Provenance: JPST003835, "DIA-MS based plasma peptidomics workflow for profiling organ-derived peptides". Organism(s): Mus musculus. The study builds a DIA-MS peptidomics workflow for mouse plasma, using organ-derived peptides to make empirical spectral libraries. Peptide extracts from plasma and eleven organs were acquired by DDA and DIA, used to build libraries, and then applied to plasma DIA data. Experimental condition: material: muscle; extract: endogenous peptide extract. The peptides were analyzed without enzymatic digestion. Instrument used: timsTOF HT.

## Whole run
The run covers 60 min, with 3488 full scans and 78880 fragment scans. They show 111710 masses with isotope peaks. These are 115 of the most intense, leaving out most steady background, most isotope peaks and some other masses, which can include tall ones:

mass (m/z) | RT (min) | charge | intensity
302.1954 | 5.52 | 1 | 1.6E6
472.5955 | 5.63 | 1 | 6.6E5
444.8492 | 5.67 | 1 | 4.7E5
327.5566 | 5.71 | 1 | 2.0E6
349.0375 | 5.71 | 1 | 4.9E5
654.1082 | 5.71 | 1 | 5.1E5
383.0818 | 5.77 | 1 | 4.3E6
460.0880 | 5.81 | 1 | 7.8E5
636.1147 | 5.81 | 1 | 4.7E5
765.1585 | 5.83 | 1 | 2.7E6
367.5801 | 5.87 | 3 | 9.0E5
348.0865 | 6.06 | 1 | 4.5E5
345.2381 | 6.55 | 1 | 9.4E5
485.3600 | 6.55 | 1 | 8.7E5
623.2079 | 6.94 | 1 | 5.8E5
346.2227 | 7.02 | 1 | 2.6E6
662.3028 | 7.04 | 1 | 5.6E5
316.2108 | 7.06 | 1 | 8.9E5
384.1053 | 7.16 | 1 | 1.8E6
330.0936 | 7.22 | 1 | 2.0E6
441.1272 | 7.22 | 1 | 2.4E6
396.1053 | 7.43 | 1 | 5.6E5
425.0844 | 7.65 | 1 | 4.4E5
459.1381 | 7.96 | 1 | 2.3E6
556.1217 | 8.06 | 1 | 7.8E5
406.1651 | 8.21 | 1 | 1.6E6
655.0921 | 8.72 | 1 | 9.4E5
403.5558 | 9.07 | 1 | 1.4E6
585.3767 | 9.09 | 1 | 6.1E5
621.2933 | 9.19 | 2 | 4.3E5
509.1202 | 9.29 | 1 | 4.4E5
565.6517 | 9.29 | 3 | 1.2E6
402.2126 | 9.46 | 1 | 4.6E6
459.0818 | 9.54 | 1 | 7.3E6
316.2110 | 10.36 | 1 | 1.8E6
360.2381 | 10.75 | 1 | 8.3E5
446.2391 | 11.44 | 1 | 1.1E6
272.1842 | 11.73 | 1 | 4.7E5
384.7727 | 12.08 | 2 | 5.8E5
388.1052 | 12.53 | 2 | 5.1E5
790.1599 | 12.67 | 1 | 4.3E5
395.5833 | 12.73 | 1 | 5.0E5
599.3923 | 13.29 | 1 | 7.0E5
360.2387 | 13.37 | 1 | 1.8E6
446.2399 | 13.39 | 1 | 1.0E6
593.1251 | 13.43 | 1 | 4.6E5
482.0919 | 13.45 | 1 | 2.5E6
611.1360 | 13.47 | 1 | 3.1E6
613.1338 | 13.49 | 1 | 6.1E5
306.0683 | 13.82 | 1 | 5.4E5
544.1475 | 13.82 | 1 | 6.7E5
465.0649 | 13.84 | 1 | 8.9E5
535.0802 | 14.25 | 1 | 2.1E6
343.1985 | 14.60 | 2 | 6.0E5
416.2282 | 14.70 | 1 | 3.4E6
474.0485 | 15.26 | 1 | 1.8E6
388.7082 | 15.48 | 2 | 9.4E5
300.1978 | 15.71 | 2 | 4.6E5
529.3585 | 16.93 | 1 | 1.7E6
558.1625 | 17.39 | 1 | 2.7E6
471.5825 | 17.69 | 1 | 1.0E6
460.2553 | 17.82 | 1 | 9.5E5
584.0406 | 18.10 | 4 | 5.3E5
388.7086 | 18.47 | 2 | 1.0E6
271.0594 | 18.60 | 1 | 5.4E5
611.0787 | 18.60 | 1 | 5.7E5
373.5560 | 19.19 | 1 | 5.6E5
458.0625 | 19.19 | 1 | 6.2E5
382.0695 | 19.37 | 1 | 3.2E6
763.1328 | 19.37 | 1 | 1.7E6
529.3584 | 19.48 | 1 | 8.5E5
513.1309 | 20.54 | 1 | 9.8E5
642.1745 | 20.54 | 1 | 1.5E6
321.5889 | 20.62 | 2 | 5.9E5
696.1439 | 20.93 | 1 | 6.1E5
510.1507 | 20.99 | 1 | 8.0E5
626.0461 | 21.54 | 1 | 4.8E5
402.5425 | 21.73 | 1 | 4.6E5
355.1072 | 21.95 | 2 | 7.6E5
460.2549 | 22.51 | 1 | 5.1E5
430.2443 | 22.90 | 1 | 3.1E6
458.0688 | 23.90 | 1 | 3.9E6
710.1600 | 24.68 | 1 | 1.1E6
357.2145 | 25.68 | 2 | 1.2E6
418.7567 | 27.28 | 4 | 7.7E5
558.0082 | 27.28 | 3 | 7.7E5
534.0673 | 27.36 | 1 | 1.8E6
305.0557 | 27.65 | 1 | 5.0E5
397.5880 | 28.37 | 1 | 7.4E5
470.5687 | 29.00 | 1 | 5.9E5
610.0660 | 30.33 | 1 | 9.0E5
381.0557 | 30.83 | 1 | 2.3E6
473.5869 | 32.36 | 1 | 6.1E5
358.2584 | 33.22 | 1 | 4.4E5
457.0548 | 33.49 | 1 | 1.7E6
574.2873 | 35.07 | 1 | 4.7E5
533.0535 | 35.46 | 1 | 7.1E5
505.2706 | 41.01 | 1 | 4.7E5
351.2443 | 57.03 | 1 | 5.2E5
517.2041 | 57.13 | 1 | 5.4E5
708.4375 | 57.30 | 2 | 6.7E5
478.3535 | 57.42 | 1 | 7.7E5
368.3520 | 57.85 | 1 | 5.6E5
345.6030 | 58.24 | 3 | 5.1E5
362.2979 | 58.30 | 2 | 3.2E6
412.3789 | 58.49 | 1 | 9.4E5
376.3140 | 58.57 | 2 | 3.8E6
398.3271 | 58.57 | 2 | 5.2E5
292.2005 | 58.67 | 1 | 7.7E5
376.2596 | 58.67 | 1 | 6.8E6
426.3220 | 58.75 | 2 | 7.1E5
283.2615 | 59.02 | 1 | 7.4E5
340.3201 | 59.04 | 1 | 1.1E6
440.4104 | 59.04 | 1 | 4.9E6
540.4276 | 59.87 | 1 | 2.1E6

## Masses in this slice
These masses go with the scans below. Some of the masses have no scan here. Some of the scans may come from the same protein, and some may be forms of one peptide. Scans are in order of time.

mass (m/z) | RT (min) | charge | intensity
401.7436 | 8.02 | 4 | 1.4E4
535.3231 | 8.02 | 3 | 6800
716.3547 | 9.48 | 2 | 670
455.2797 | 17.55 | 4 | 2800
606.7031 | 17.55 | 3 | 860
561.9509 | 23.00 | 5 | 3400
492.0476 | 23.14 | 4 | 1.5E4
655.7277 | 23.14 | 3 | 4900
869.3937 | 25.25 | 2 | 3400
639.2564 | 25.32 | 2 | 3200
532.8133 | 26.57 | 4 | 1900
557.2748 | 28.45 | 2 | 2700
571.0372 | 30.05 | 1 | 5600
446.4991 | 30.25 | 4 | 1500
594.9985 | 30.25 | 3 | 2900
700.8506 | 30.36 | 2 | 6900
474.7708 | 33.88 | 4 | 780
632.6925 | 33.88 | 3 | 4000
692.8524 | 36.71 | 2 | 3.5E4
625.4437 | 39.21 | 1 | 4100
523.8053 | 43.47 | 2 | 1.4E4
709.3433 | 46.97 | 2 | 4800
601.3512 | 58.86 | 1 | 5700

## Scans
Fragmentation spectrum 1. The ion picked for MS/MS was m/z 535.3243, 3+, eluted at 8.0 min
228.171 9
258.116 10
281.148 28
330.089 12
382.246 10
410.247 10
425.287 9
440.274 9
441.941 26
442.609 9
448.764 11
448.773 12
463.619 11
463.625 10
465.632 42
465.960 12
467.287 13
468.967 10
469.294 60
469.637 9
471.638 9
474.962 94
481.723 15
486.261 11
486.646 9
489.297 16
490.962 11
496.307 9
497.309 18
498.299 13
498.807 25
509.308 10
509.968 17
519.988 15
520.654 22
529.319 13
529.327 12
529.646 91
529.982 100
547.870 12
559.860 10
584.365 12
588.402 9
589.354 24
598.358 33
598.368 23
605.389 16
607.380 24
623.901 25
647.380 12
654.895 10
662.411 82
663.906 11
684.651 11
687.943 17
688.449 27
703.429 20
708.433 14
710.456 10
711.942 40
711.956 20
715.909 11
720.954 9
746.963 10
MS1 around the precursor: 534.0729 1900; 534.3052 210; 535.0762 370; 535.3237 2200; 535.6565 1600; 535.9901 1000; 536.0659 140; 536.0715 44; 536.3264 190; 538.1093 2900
Peaks accounted for:
281.148 y2
382.246 GPKV internal
410.247 y7-NH3++
448.773 b8++
467.287 y8++
486.261 b4
489.297 b9-H2O++
497.309 y13+++
498.299 b9++
529.319 precursor-H2O+++
529.646 precursor-NH3+++
529.982 precursor-NH3+++ isotope
559.860 y10++
589.354 b11-H2O++
598.358 b11++
623.901 y11++
662.411 b12++
687.943 y12++
688.449 y12++ isotope
703.429 b13-NH3++
708.433 y6
711.942 b13++
ID: NDKKKGPKVTVKVY
Match confidence: secure
From: Peptidyl-prolyl cis-trans isomerase B (Ppib, P24369)

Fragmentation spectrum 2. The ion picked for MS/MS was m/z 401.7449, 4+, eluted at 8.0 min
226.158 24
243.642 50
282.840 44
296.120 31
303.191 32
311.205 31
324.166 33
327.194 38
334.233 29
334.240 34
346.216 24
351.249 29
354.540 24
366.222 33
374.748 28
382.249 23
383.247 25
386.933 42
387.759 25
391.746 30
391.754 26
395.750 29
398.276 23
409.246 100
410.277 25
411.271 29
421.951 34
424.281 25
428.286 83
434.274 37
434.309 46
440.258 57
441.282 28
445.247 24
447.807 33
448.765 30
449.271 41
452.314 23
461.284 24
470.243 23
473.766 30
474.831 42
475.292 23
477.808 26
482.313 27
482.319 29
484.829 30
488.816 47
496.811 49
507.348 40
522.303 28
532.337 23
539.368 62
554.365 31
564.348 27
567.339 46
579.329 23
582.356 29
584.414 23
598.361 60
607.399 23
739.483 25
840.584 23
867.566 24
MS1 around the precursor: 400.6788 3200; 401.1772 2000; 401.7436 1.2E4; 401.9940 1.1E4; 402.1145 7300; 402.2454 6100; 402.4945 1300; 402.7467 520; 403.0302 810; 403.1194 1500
Peaks accounted for:
327.194 b6-H2O++
366.222 b10+++
409.246 y3
440.258 b8-NH3++
448.765 b8++
598.361 b11++
ID: NDKKKGPKVTVKVY
Match confidence: uncertain
From: Peptidyl-prolyl cis-trans isomerase B (Ppib, P24369), if the peptide is right

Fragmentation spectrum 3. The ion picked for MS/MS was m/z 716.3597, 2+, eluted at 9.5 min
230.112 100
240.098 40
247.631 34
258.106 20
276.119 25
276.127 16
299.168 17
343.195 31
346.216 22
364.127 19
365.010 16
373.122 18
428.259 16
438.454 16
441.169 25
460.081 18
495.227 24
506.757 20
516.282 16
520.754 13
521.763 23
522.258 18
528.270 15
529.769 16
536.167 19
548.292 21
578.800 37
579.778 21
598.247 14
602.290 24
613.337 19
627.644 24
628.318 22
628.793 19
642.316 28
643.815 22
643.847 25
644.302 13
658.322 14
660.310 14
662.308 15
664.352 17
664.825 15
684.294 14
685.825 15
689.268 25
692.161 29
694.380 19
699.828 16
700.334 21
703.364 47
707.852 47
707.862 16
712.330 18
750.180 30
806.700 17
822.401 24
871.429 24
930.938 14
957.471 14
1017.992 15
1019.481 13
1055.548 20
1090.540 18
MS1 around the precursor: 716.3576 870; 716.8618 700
Peaks accounted for:
230.112 b2
258.106 y2-H2O
276.119 y2
343.195 b3
520.754 b10-NH3++
578.800 b11++
658.322 b6
703.364 y6
707.852 precursor-NH3++
712.330 b7-NH3
871.429 y8-NH3
ID: TQLSNNAKEAVEQ
Match confidence: probable
From: Apolipoprotein A-IV (Apoa4, P06728)

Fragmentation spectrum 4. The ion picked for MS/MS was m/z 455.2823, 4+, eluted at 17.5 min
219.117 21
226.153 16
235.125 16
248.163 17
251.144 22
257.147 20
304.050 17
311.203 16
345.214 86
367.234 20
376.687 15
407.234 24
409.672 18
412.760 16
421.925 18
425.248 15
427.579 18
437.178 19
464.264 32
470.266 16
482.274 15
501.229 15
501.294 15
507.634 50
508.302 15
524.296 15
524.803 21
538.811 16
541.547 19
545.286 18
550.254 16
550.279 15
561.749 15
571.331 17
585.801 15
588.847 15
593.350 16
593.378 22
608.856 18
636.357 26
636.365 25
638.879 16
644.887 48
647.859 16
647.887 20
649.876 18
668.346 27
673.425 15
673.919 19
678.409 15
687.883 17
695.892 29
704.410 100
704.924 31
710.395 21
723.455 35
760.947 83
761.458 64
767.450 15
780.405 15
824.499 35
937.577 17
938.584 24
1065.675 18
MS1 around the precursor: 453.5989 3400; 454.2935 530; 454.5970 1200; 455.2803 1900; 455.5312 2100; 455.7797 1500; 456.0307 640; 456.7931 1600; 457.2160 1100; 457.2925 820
Peaks accounted for:
248.163 y2
345.214 y3
412.760 y7++
464.264 y4-H2O
482.274 y4
507.634 y13+++
638.879 y11-NH3++
695.892 y12-NH3++
704.410 y12++
723.455 y6
760.947 y13++
824.499 y7
937.577 y8
1065.675 y9
ID: ALILNNNKLTKIHPKT
Match confidence: secure
From: Asporin (Aspn, Q99MQ4)

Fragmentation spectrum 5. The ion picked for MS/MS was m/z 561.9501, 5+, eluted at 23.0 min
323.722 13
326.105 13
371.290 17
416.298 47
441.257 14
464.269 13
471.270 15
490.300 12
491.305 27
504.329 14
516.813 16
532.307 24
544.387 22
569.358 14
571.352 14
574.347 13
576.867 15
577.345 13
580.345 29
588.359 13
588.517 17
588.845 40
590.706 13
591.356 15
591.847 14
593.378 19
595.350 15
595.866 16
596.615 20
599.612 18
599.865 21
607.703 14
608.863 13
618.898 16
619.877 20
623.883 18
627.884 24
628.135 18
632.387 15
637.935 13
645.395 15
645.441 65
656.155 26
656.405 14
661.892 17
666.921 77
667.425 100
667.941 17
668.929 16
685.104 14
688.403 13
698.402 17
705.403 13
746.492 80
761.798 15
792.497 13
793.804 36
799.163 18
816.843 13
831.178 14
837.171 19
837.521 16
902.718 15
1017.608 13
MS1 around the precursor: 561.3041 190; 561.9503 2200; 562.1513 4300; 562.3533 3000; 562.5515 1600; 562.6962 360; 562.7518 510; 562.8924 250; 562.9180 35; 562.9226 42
Peaks accounted for:
416.298 y3
441.257 b8++
490.300 KTFL internal
544.387 y4
645.441 y5
666.921 y11++
667.425 y11++ isotope
668.929 b12++
685.104 y17+++
688.403 PKTFLT internal
746.492 y6
799.163 y20+++
ID: ALILNNNKLTKIHPKTFLTTKKLR
Match confidence: probable
From: Asporin (Aspn, Q99MQ4)

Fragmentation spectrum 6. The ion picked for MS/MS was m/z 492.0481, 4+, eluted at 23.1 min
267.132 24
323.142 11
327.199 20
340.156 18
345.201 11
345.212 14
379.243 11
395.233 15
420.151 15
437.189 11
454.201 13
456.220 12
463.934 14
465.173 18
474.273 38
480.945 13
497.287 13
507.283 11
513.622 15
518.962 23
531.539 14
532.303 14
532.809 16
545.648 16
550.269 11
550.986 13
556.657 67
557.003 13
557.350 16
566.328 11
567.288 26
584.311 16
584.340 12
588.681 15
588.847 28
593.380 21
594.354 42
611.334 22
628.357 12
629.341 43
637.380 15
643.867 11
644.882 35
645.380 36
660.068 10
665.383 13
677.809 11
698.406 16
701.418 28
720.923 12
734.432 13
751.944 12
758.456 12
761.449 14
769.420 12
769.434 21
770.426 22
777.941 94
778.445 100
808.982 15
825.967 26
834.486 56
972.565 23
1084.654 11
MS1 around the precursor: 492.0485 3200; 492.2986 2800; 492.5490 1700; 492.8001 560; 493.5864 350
Against scan 4, the neutral mass is about 147.06 Da heavier. Shifted by that mass, divided by the ion's charge: that scan's y2 to 395.233 (y3 here), y4 to 629.341 (y5 here), y8 to 1084.654 (y9 here), y12++ to 777.941 (y13++ here), y13++ to 834.486 (y14++ here).
Peaks accounted for:
267.132 y2
379.243 KIH internal
395.233 y3
456.220 LNNN internal
474.273 y4-H2O
480.945 y12+++
518.962 y13+++
556.657 y14+++
594.354 y15+++
611.334 y5-H2O
629.341 y5
720.923 y12++
769.434 y13-NH3++
777.941 y13++
778.445 y13++ isotope
825.967 y14-NH3++
834.486 y14++
1084.654 y9
ID: ALILNNNKLTKIHPKTF
Match confidence: secure
From: Asporin (Aspn, Q99MQ4)

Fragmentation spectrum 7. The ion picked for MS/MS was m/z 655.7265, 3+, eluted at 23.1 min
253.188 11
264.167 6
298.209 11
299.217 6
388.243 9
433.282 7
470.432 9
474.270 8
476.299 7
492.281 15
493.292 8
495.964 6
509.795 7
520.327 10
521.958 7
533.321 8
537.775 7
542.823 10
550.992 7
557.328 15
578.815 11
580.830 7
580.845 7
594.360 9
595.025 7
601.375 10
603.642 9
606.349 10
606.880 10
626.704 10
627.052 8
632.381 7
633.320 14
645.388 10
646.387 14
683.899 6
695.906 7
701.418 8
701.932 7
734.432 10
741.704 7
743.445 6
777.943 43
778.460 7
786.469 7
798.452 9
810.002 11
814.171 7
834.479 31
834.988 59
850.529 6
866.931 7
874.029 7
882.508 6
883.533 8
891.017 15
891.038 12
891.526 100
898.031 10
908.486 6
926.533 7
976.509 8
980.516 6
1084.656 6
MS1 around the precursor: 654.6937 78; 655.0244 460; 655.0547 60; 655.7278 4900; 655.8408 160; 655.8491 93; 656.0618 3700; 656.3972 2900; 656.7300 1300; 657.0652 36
Same neutral mass as scan 6, in a different charge state and at about the same time. Shared peaks include that scan's y9, y13++ and y14++.
Peaks accounted for:
298.209 b3
474.270 y4-H2O
476.299 KIHP internal
492.281 y4
542.823 y9++
606.880 y10++
777.943 y13++
834.479 y14++
834.988 y14++ isotope
882.508 y15-NH3++
891.017 y15++
891.526 b16-H2O++
1084.656 y9
ID: ALILNNNKLTKIHPKTF
Match confidence: probable
From: Asporin (Aspn, Q99MQ4)

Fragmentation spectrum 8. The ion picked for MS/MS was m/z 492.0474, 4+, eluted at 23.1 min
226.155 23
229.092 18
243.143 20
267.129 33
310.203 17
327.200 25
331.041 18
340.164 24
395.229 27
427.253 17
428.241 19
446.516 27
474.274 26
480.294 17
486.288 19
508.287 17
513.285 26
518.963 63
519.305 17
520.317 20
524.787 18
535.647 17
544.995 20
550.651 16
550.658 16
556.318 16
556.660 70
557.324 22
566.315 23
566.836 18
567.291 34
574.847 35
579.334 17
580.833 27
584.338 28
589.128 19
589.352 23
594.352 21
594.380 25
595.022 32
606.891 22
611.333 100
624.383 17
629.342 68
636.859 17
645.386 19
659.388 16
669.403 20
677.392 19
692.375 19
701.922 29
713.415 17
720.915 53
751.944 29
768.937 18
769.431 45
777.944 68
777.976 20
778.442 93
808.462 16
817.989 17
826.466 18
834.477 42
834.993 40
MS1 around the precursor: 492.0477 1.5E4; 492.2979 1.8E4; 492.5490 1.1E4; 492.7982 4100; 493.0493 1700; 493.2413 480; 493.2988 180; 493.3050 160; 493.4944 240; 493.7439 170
Same precursor as scan 6 and at about the same time. Recurring here: that scan's y3, y5, y12++, y13++, y13+++, y14++, y14+++ and y15+++.
Peaks accounted for:
267.129 y2
327.200 PKT internal
395.229 y3
427.253 y7-NH3++
474.274 y4-H2O
480.294 TKIH internal
486.288 y8++
518.963 y13+++
556.660 y14+++
594.352 y15+++
611.333 y5-H2O
629.342 y5
720.915 y12++
768.937 y13-H2O++
769.431 y13-NH3++
777.944 y13++
778.442 y13++ isotope
834.477 y14++
ID: ALILNNNKLTKIHPKTF
Match confidence: secure
From: Asporin (Aspn, Q99MQ4)

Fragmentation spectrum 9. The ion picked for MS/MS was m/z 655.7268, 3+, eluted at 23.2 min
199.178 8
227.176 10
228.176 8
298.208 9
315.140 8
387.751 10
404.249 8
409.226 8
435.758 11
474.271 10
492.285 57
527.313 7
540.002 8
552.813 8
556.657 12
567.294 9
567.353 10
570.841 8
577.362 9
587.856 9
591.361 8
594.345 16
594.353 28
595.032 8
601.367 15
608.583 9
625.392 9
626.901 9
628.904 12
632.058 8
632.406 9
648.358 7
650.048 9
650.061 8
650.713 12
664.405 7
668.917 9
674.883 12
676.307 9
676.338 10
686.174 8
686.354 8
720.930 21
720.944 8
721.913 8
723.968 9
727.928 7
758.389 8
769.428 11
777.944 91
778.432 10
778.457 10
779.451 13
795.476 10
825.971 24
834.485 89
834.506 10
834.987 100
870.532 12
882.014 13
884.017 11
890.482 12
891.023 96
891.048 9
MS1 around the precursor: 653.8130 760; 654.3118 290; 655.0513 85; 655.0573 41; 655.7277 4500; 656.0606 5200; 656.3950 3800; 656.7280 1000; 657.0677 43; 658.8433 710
Same precursor as scan 7 and at about the same time. Shared peaks include that scan's b3, y4, y13++, y14++ and y15++.
Peaks accounted for:
227.176 LI internal
298.208 b3
435.758 y7++
474.271 y4-H2O
492.285 y4
556.657 y14+++
594.353 y15+++
650.048 precursor-NH3+++
668.917 b12++
720.930 y12++
769.428 y13-NH3++
777.944 y13++
825.971 y14-NH3++
834.485 y14++
834.987 y14++ isotope
870.532 y7
882.014 y15-H2O++
891.023 y15++
ID: ALILNNNKLTKIHPKTF
Match confidence: probable
From: Asporin (Aspn, Q99MQ4)

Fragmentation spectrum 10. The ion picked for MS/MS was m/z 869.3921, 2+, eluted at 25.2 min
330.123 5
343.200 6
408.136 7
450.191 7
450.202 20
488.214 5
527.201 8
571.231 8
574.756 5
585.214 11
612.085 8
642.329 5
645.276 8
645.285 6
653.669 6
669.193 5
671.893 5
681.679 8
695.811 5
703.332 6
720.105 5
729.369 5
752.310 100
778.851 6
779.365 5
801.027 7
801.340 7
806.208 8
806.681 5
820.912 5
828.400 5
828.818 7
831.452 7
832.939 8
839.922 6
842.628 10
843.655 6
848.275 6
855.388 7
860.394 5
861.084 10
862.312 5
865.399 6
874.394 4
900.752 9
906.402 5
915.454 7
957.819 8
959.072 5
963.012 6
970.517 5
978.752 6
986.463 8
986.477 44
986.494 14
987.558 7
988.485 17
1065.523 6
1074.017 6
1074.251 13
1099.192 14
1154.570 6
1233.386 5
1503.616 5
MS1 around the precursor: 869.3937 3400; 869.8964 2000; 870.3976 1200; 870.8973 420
Peaks accounted for:
408.136 y3-H2O
527.201 y4
645.285 b7
752.310 y7
778.851 b16++
855.388 b9-H2O
860.394 precursor-H2O++
865.399 y8
986.477 b10
1065.523 b11-H2O
1154.570 b12
ID: ADASKGDDLLPAGTEDY
Match confidence: probable
From: Eukaryotic translation initiation factor 1 (Eif1, P48024)

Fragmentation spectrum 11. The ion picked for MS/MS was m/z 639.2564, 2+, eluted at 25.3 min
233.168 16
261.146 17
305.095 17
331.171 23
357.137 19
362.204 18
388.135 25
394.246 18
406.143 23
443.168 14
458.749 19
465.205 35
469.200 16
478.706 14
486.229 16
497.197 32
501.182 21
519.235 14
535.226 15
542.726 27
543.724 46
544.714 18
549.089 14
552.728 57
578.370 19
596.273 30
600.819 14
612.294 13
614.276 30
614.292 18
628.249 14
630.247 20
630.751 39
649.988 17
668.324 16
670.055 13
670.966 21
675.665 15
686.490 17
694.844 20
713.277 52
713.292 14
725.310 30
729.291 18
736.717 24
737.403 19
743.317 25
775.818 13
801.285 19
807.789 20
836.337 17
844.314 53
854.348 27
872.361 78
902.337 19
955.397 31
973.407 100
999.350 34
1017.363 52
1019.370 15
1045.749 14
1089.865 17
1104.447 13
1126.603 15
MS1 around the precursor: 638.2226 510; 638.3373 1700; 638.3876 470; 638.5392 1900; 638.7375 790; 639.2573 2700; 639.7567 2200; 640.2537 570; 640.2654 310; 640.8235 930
Peaks accounted for:
261.146 y2
305.095 b2
388.135 b3-H2O
406.143 b3
497.197 TEEH internal
543.724 y9-H2O++
552.728 y9++
596.273 y5-H2O
614.276 y5
630.247 precursor-H2O++
725.310 y6-H2O
743.317 y6
801.285 b6
854.348 y7-H2O
872.361 y7
902.337 b7
955.397 y8-H2O
973.407 y8
999.350 b8-H2O
1017.363 b8
1104.447 y9
ID: (+42.01)-MMTEEHTDLE
Match confidence: secure
From: Caveolin-3 (Cav3, P51637)

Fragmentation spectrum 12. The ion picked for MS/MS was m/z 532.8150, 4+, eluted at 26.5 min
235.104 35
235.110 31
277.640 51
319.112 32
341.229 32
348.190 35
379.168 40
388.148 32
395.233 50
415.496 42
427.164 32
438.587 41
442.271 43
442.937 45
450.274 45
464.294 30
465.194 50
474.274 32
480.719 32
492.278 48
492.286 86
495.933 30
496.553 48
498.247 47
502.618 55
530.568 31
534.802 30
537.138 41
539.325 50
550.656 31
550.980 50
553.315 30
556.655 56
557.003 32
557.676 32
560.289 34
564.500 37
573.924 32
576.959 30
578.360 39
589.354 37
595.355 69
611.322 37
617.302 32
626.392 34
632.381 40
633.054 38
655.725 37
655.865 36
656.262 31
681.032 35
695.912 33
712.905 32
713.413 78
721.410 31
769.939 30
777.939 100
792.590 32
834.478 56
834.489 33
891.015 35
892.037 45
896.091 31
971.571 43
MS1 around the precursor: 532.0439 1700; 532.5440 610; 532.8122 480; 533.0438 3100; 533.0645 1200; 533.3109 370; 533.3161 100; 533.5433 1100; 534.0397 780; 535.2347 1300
Against scan 6, the neutral mass is about 163.07 Da heavier. The peaks in common include that scan's y3, y13++, y14++ and y14+++.
Peaks accounted for:
235.110 b2
348.190 b3
395.233 y3
442.937 y11+++
474.274 y4-H2O
492.278 y4
556.655 y14+++
611.322 y5-H2O
655.725 y17+++
777.939 y13++
834.478 y14++
891.015 y15++
971.571 y8
ID: YALILNNNKLTKIHPKTF
Match confidence: secure
From: Asporin (Aspn, Q99MQ4)

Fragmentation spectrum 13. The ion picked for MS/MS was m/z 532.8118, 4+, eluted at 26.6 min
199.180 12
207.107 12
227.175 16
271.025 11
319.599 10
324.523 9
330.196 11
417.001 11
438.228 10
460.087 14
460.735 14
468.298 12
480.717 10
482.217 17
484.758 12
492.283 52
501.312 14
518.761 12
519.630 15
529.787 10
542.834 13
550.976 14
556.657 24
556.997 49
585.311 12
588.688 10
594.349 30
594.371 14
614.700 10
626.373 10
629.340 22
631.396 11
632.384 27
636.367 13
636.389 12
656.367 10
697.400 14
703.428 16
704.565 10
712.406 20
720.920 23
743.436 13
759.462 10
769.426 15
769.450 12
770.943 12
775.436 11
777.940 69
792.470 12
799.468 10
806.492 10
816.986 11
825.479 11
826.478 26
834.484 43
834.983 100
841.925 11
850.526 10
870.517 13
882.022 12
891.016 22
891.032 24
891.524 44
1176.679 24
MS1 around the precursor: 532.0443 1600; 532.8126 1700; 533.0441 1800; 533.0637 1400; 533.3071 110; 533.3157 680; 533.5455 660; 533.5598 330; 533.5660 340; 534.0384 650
Same precursor as scan 12 and at about the same time. Shared peaks include scan 12's y4, y13++, y14++, y14+++ and y15++.
Peaks accounted for:
324.523 y8+++
492.283 y4
542.834 y9++
556.657 y14+++
594.349 y15+++
629.340 y5
712.406 y12-NH3++
720.920 y12++
769.426 y13-NH3++
777.940 y13++
825.479 y14-H2O++
834.484 y14++
870.517 y7
882.022 y15-H2O++
891.032 y15++
ID: YALILNNNKLTKIHPKTF
Match confidence: secure
From: Asporin (Aspn, Q99MQ4)

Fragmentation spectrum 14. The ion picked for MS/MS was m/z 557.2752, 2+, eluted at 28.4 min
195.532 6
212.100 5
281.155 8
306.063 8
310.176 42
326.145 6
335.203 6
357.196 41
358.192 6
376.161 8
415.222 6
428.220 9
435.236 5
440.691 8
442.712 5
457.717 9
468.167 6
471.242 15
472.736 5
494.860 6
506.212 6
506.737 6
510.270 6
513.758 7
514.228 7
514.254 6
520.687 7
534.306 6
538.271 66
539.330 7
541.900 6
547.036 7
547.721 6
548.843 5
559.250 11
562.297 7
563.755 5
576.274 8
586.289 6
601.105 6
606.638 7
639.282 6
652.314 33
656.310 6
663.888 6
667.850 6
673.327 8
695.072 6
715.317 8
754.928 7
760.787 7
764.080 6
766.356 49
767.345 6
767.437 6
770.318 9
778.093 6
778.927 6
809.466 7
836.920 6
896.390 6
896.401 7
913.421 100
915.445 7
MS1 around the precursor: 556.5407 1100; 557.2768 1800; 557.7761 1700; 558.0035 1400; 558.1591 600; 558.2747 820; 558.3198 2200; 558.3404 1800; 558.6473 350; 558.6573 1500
Peaks accounted for:
310.176 y2
326.145 NNP internal
357.196 PMK internal
376.161 FNN internal
471.242 NPMK internal
513.758 y8++
538.271 y4
559.250 b5-NH3
576.274 b5
652.314 y5
656.310 b6-NH3
673.327 b6
766.356 y6
896.401 y7-NH3
913.421 y7
915.445 b8-NH3
ID: SLFNNPMKY
Match confidence: secure
From: Asporin (Aspn, Q99MQ4)

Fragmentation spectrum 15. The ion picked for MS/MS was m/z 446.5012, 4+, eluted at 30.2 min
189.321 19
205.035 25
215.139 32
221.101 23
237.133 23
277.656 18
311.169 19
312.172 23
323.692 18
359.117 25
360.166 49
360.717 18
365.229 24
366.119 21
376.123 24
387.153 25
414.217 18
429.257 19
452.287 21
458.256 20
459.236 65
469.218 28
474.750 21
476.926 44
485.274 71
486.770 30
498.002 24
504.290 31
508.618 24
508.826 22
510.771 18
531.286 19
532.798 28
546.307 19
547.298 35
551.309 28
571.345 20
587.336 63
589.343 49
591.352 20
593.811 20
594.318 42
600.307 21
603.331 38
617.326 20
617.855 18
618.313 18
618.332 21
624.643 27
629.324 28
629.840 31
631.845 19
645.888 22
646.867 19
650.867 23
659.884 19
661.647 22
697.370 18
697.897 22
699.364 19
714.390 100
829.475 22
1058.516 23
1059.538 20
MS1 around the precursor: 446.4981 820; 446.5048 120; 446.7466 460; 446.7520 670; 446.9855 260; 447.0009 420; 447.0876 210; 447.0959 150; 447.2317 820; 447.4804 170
Peaks accounted for:
215.139 a2
359.117 DDQ internal
360.166 y3
365.229 KVH internal
459.236 y4
485.274 DQLK internal
587.336 y5
593.811 y10++
629.324 y11++
714.390 y13++
1058.516 y9
ID: IEIGLAKDDQLKVHGF
Match confidence: probable
From: Eukaryotic translation initiation factor 1 (Eif1, P48024)

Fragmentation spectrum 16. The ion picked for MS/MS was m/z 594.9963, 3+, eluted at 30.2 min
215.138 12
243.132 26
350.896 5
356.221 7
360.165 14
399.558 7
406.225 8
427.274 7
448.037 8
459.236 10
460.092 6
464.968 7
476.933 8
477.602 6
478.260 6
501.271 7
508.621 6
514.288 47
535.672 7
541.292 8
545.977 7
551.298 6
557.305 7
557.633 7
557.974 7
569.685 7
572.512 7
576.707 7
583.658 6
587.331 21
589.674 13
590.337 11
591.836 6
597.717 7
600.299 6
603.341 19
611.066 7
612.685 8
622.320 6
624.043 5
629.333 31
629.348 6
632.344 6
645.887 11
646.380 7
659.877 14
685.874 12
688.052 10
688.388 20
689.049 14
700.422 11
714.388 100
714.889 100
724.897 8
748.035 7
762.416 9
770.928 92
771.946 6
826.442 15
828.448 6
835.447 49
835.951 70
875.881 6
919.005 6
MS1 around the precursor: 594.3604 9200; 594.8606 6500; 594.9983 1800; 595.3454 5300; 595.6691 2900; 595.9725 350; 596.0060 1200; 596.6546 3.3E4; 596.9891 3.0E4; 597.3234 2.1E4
The same neutral mass as scan 15, at another charge and at about the same time. Shared peaks include scan 15's y3, y4, y5, y11++ and y13++.
Peaks accounted for:
215.138 a2
243.132 b2
356.221 b3
360.165 y3
406.225 y7-NH3++
459.236 y4
478.260 b9++
514.288 y14+++
557.305 y15+++
587.331 y5
629.333 y11++
685.874 y12++
700.422 y6
714.388 y13++
714.889 y13++ isotope
762.416 y14-NH3++
770.928 y14++
771.946 b14-H2O++
826.442 y15-H2O++
835.447 y15++
835.951 y15++ isotope
ID: IEIGLAKDDQLKVHGF
Match confidence: secure
From: Eukaryotic translation initiation factor 1 (Eif1, P48024)

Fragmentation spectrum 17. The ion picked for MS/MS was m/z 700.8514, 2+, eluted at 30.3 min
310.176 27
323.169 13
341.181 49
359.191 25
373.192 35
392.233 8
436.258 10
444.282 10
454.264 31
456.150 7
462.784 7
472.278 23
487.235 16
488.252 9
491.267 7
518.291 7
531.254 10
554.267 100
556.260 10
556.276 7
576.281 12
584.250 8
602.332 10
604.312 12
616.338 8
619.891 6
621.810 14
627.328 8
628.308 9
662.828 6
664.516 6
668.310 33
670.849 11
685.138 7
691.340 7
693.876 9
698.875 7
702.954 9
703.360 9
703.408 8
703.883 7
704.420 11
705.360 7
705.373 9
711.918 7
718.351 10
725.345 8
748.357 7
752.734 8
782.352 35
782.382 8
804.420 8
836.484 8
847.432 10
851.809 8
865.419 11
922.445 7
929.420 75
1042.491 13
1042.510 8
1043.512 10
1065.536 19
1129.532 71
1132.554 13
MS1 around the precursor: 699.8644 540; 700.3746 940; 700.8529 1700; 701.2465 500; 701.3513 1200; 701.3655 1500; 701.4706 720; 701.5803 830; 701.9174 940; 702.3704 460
Peaks accounted for:
310.176 y2
341.181 b4-H2O
359.191 b4
373.192 PM(+15.99)K internal
444.282 a5
454.264 b5-H2O
472.278 b5
487.235 NPM(+15.99)K internal
554.267 y4
556.260 y9-H2O++
604.312 y5-CH4SO
621.810 y10++
668.310 y5
718.351 y6-CH4SO
782.352 y6
847.432 b8
865.419 y7-CH4SO
929.420 y7
1042.510 y8
1043.512 y8 isotope
1065.536 y9-CH4SO
1129.532 y9
ID: SAISLFNNPM(+15.99)KY
Match confidence: secure
From: Asporin (Aspn, Q99MQ4)

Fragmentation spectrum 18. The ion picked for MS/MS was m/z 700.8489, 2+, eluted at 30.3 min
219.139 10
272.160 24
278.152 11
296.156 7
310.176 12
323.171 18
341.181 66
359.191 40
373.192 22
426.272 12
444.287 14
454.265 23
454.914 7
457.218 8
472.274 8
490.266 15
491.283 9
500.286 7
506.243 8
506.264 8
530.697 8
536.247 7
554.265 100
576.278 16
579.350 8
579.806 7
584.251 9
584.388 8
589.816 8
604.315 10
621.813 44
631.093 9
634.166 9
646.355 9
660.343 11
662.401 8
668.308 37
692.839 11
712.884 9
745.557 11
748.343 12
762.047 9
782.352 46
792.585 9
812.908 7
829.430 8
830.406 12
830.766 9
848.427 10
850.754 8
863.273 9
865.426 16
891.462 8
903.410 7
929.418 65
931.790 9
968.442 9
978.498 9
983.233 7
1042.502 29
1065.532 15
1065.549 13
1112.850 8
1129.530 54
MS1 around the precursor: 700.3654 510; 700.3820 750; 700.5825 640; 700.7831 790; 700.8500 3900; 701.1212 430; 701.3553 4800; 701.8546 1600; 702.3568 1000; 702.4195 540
Same precursor as scan 17 and at about the same time. Recurring here: scan 17's y2, y4, y5, y6, y7, y8, y9 and y10++.
Peaks accounted for:
272.160 b3
310.176 y2
341.181 b4-H2O
359.191 b4
373.192 PM(+15.99)K internal
454.265 b5-H2O
457.218 y3
472.274 b5
490.266 y4-CH4SO
554.265 y4
589.816 y10-CH4SO++
621.813 y10++
668.308 y5
782.352 y6
829.430 b8-H2O
830.406 b8-NH3
865.426 y7-CH4SO
929.418 y7
978.498 y8-CH4SO
1042.502 y8
1065.532 y9-CH4SO
1129.530 y9
ID: SAISLFNNPM(+15.99)KY
Match confidence: secure
From: Asporin (Aspn, Q99MQ4)

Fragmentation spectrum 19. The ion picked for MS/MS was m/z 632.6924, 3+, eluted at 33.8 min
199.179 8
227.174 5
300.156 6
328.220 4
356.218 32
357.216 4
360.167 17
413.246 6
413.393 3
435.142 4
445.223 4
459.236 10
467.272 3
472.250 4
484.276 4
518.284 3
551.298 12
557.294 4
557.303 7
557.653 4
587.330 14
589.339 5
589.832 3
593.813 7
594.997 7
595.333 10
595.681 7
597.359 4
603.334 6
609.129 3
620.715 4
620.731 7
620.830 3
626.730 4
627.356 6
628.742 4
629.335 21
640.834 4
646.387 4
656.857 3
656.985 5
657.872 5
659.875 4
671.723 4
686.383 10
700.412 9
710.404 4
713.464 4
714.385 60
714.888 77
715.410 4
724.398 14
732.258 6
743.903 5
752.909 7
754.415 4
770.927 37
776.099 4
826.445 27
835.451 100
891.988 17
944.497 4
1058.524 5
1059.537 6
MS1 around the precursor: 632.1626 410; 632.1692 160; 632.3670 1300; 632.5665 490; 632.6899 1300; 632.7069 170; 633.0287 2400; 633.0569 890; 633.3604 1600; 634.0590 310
Against scan 15, this peptide measures about 113.08 Da heavier. Recurring here: that scan's y3, y4, y5, y9, y10++, y11++ and y13++.
Peaks accounted for:
199.179 a2
227.174 b2
300.156 EIG internal
328.220 a3
356.218 b3
360.167 y3
459.236 y4
472.250 y8++
557.303 y15+++
587.330 y5
589.832 b11-H2O++
593.813 y10++
594.997 y16+++
595.333 y16+++ isotope
629.335 y11++
700.412 y6
710.404 b13-H2O++
714.385 y13++
714.888 y13++ isotope
770.927 y14++
826.445 y15-H2O++
835.451 y15++
891.988 y16++
1058.524 y9
1059.537 y9 isotope
ID: LIEIGLAKDDQLKVHGF
Match confidence: secure
From: Eukaryotic translation initiation factor 1 (Eif1, P48024)

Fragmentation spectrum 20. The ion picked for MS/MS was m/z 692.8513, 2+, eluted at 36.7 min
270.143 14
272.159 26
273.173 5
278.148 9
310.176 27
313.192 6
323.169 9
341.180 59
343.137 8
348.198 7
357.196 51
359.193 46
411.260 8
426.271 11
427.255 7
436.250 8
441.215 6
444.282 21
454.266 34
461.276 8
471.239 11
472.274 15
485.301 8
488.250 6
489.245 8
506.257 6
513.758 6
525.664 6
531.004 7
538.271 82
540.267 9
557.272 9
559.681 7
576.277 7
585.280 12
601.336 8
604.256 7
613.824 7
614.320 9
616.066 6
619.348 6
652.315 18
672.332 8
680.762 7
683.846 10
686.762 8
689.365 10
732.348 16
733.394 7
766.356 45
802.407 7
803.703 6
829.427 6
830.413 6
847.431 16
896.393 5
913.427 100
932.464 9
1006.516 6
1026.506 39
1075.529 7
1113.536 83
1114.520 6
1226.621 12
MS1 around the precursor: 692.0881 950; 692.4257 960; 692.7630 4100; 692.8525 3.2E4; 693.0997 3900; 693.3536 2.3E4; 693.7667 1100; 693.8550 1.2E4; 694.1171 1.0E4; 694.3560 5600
Relative to scan 18, this peptide measures about 16.00 Da lighter. The peaks in common include that scan's b3, b4, b5 and y2. Moved by the same mass: scan 18's y3 to 441.215, y4 to 538.271, y5 to 652.315, y6 to 766.356, y7 to 913.427.
Peaks accounted for:
272.159 b3
310.176 y2
341.180 b4-H2O
357.196 PMK internal
359.193 b4
441.215 y3
444.282 a5
454.266 b5-H2O
461.276 ISLF internal
471.239 NPMK internal
472.274 b5
489.245 LFNN internal
513.758 y8++
538.271 y4
557.272 y9++
601.336 b6-H2O
613.824 y10++
614.320 y10++ isotope
619.348 b6
652.315 y5
683.846 precursor-H2O++
733.394 b7
766.356 y6
829.427 b8-H2O
830.413 b8-NH3
847.431 b8
896.393 y7-NH3
913.427 y7
1026.506 y8
1075.529 b10
1113.536 y9
1226.621 y10
ID: SAISLFNNPMKY
Match confidence: secure
From: Asporin (Aspn, Q99MQ4)

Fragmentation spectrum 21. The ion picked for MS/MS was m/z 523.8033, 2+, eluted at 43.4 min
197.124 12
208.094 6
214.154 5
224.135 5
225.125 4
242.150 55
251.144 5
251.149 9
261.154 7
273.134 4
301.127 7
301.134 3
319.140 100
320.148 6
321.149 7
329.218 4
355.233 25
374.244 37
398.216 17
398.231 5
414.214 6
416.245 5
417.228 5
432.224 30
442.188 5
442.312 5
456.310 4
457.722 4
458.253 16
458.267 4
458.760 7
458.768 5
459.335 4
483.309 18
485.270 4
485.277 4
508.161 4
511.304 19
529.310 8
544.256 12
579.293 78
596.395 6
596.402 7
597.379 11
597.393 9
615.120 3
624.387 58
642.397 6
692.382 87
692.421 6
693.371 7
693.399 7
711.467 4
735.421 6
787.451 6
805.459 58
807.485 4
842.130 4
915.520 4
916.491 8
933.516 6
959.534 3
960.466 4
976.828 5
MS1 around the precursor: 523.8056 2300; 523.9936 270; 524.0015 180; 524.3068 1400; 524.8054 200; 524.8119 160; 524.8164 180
Peaks accounted for:
214.154 a2
225.125 b2-NH3
242.150 b2
251.149 LH internal
301.127 y2-H2O
319.140 y2
355.233 b3
374.244 IIF internal
398.216 FLH internal
414.214 y3-H2O
432.224 y3
511.304 IFLH internal
579.293 y4
597.379 b5-H2O
692.382 y5
805.459 y6
916.491 y7-NH3
933.516 y7
ID: LQIIFLHY
Match confidence: secure
From: Asporin (Aspn, Q99MQ4)

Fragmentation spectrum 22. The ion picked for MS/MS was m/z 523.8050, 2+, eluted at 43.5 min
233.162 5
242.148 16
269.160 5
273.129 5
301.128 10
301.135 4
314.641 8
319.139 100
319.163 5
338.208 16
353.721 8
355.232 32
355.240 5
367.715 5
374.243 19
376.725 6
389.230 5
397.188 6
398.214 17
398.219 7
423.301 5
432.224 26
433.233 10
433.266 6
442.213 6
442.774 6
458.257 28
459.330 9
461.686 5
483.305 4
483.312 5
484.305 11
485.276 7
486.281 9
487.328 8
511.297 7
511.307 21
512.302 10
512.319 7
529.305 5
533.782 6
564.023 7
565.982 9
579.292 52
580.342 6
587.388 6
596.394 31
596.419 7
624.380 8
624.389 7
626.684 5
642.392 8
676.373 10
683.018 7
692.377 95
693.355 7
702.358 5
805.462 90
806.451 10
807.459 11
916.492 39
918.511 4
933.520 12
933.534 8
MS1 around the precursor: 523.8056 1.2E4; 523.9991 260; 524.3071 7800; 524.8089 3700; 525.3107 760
The same precursor as scan 21 and at about the same time. Recurring here: that scan's b2, b3, y2, y3, y4, y5, y6 and y7.
Peaks accounted for:
242.148 b2
301.128 y2-H2O
319.139 y2
338.208 b3-NH3
355.232 b3
374.243 IIF internal
398.219 FLH internal
432.224 y3
433.266 b7++
487.328 IIFL internal
579.292 y4
692.377 y5
805.462 y6
916.492 y7-NH3
933.520 y7
ID: LQIIFLHY
Match confidence: secure
From: Asporin (Aspn, Q99MQ4)

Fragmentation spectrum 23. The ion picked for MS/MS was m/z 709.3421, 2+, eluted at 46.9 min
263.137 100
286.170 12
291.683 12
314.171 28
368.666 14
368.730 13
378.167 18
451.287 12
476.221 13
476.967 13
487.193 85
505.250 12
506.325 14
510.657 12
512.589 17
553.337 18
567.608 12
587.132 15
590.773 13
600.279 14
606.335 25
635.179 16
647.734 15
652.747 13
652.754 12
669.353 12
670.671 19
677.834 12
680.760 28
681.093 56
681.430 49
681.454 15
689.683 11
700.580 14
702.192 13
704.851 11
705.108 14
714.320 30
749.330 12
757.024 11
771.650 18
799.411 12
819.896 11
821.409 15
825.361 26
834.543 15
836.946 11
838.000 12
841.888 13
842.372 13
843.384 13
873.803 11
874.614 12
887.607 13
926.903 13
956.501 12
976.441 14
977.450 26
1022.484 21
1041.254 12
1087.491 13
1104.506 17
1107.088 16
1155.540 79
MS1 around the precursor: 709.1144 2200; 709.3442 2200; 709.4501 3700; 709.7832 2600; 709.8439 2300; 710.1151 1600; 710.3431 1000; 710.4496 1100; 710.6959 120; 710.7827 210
Peaks accounted for:
263.137 y2
314.171 b3
378.167 y3
487.193 HSFD internal
669.353 b6
749.330 y6
976.441 y8
1087.491 y9-NH3
1104.506 y9
1155.540 b10
ID: (+42.01)-SAIQNLHSFDPF
Match confidence: probable
From: Eukaryotic translation initiation factor 1 (Eif1, P48024)

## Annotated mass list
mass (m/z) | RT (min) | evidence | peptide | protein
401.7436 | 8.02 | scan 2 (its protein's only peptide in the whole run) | NDKKKGPKVTVKVY (uncertain) | Ppib, if the peptide is right (rests on one peptide)
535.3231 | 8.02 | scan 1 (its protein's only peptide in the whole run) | NDKKKGPKVTVKVY | Ppib (rests on one peptide)
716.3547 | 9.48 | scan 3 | TQLSNNAKEAVEQ | Apoa4
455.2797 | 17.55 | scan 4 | ALILNNNKLTKIHPKT | Aspn
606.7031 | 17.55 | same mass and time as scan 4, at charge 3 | ALILNNNKLTKIHPKT | Aspn
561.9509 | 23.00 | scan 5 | ALILNNNKLTKIHPKTFLTTKKLR | Aspn
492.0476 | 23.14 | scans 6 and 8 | ALILNNNKLTKIHPKTF | Aspn
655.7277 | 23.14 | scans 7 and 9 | ALILNNNKLTKIHPKTF | Aspn
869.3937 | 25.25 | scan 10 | ADASKGDDLLPAGTEDY | Eif1
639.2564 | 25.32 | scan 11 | (+42.01)-MMTEEHTDLE | Cav3
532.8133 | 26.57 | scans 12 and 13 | YALILNNNKLTKIHPKTF | Aspn
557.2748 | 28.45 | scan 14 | SLFNNPMKY | Aspn
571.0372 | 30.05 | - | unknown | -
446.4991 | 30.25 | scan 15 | IEIGLAKDDQLKVHGF | Eif1
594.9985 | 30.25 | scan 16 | IEIGLAKDDQLKVHGF | Eif1
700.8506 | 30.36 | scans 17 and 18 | SAISLFNNPM(+15.99)KY | Aspn
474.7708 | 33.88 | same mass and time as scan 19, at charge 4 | LIEIGLAKDDQLKVHGF | Eif1
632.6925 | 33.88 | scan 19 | LIEIGLAKDDQLKVHGF | Eif1
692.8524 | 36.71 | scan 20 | SAISLFNNPMKY | Aspn
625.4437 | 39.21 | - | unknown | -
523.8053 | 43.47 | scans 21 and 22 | LQIIFLHY | Aspn
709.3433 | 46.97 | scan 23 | (+42.01)-SAIQNLHSFDPF | Eif1
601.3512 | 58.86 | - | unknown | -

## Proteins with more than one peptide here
- Scans 4, 5, 6, 7, 8, 9, 12, 13, 14, 17, 18, 20, 21 and 22: 7 peptides of Asporin (Aspn, Q99MQ4). These scans cover residues 122-146, 307-314 and 338-349 of its 373 residues.
- Scans 10, 15, 16, 19 and 23: 4 peptides of Eukaryotic translation initiation factor 1 (Eif1, P48024). These scans cover residues 2-30 and 97-113 of its 113 residues.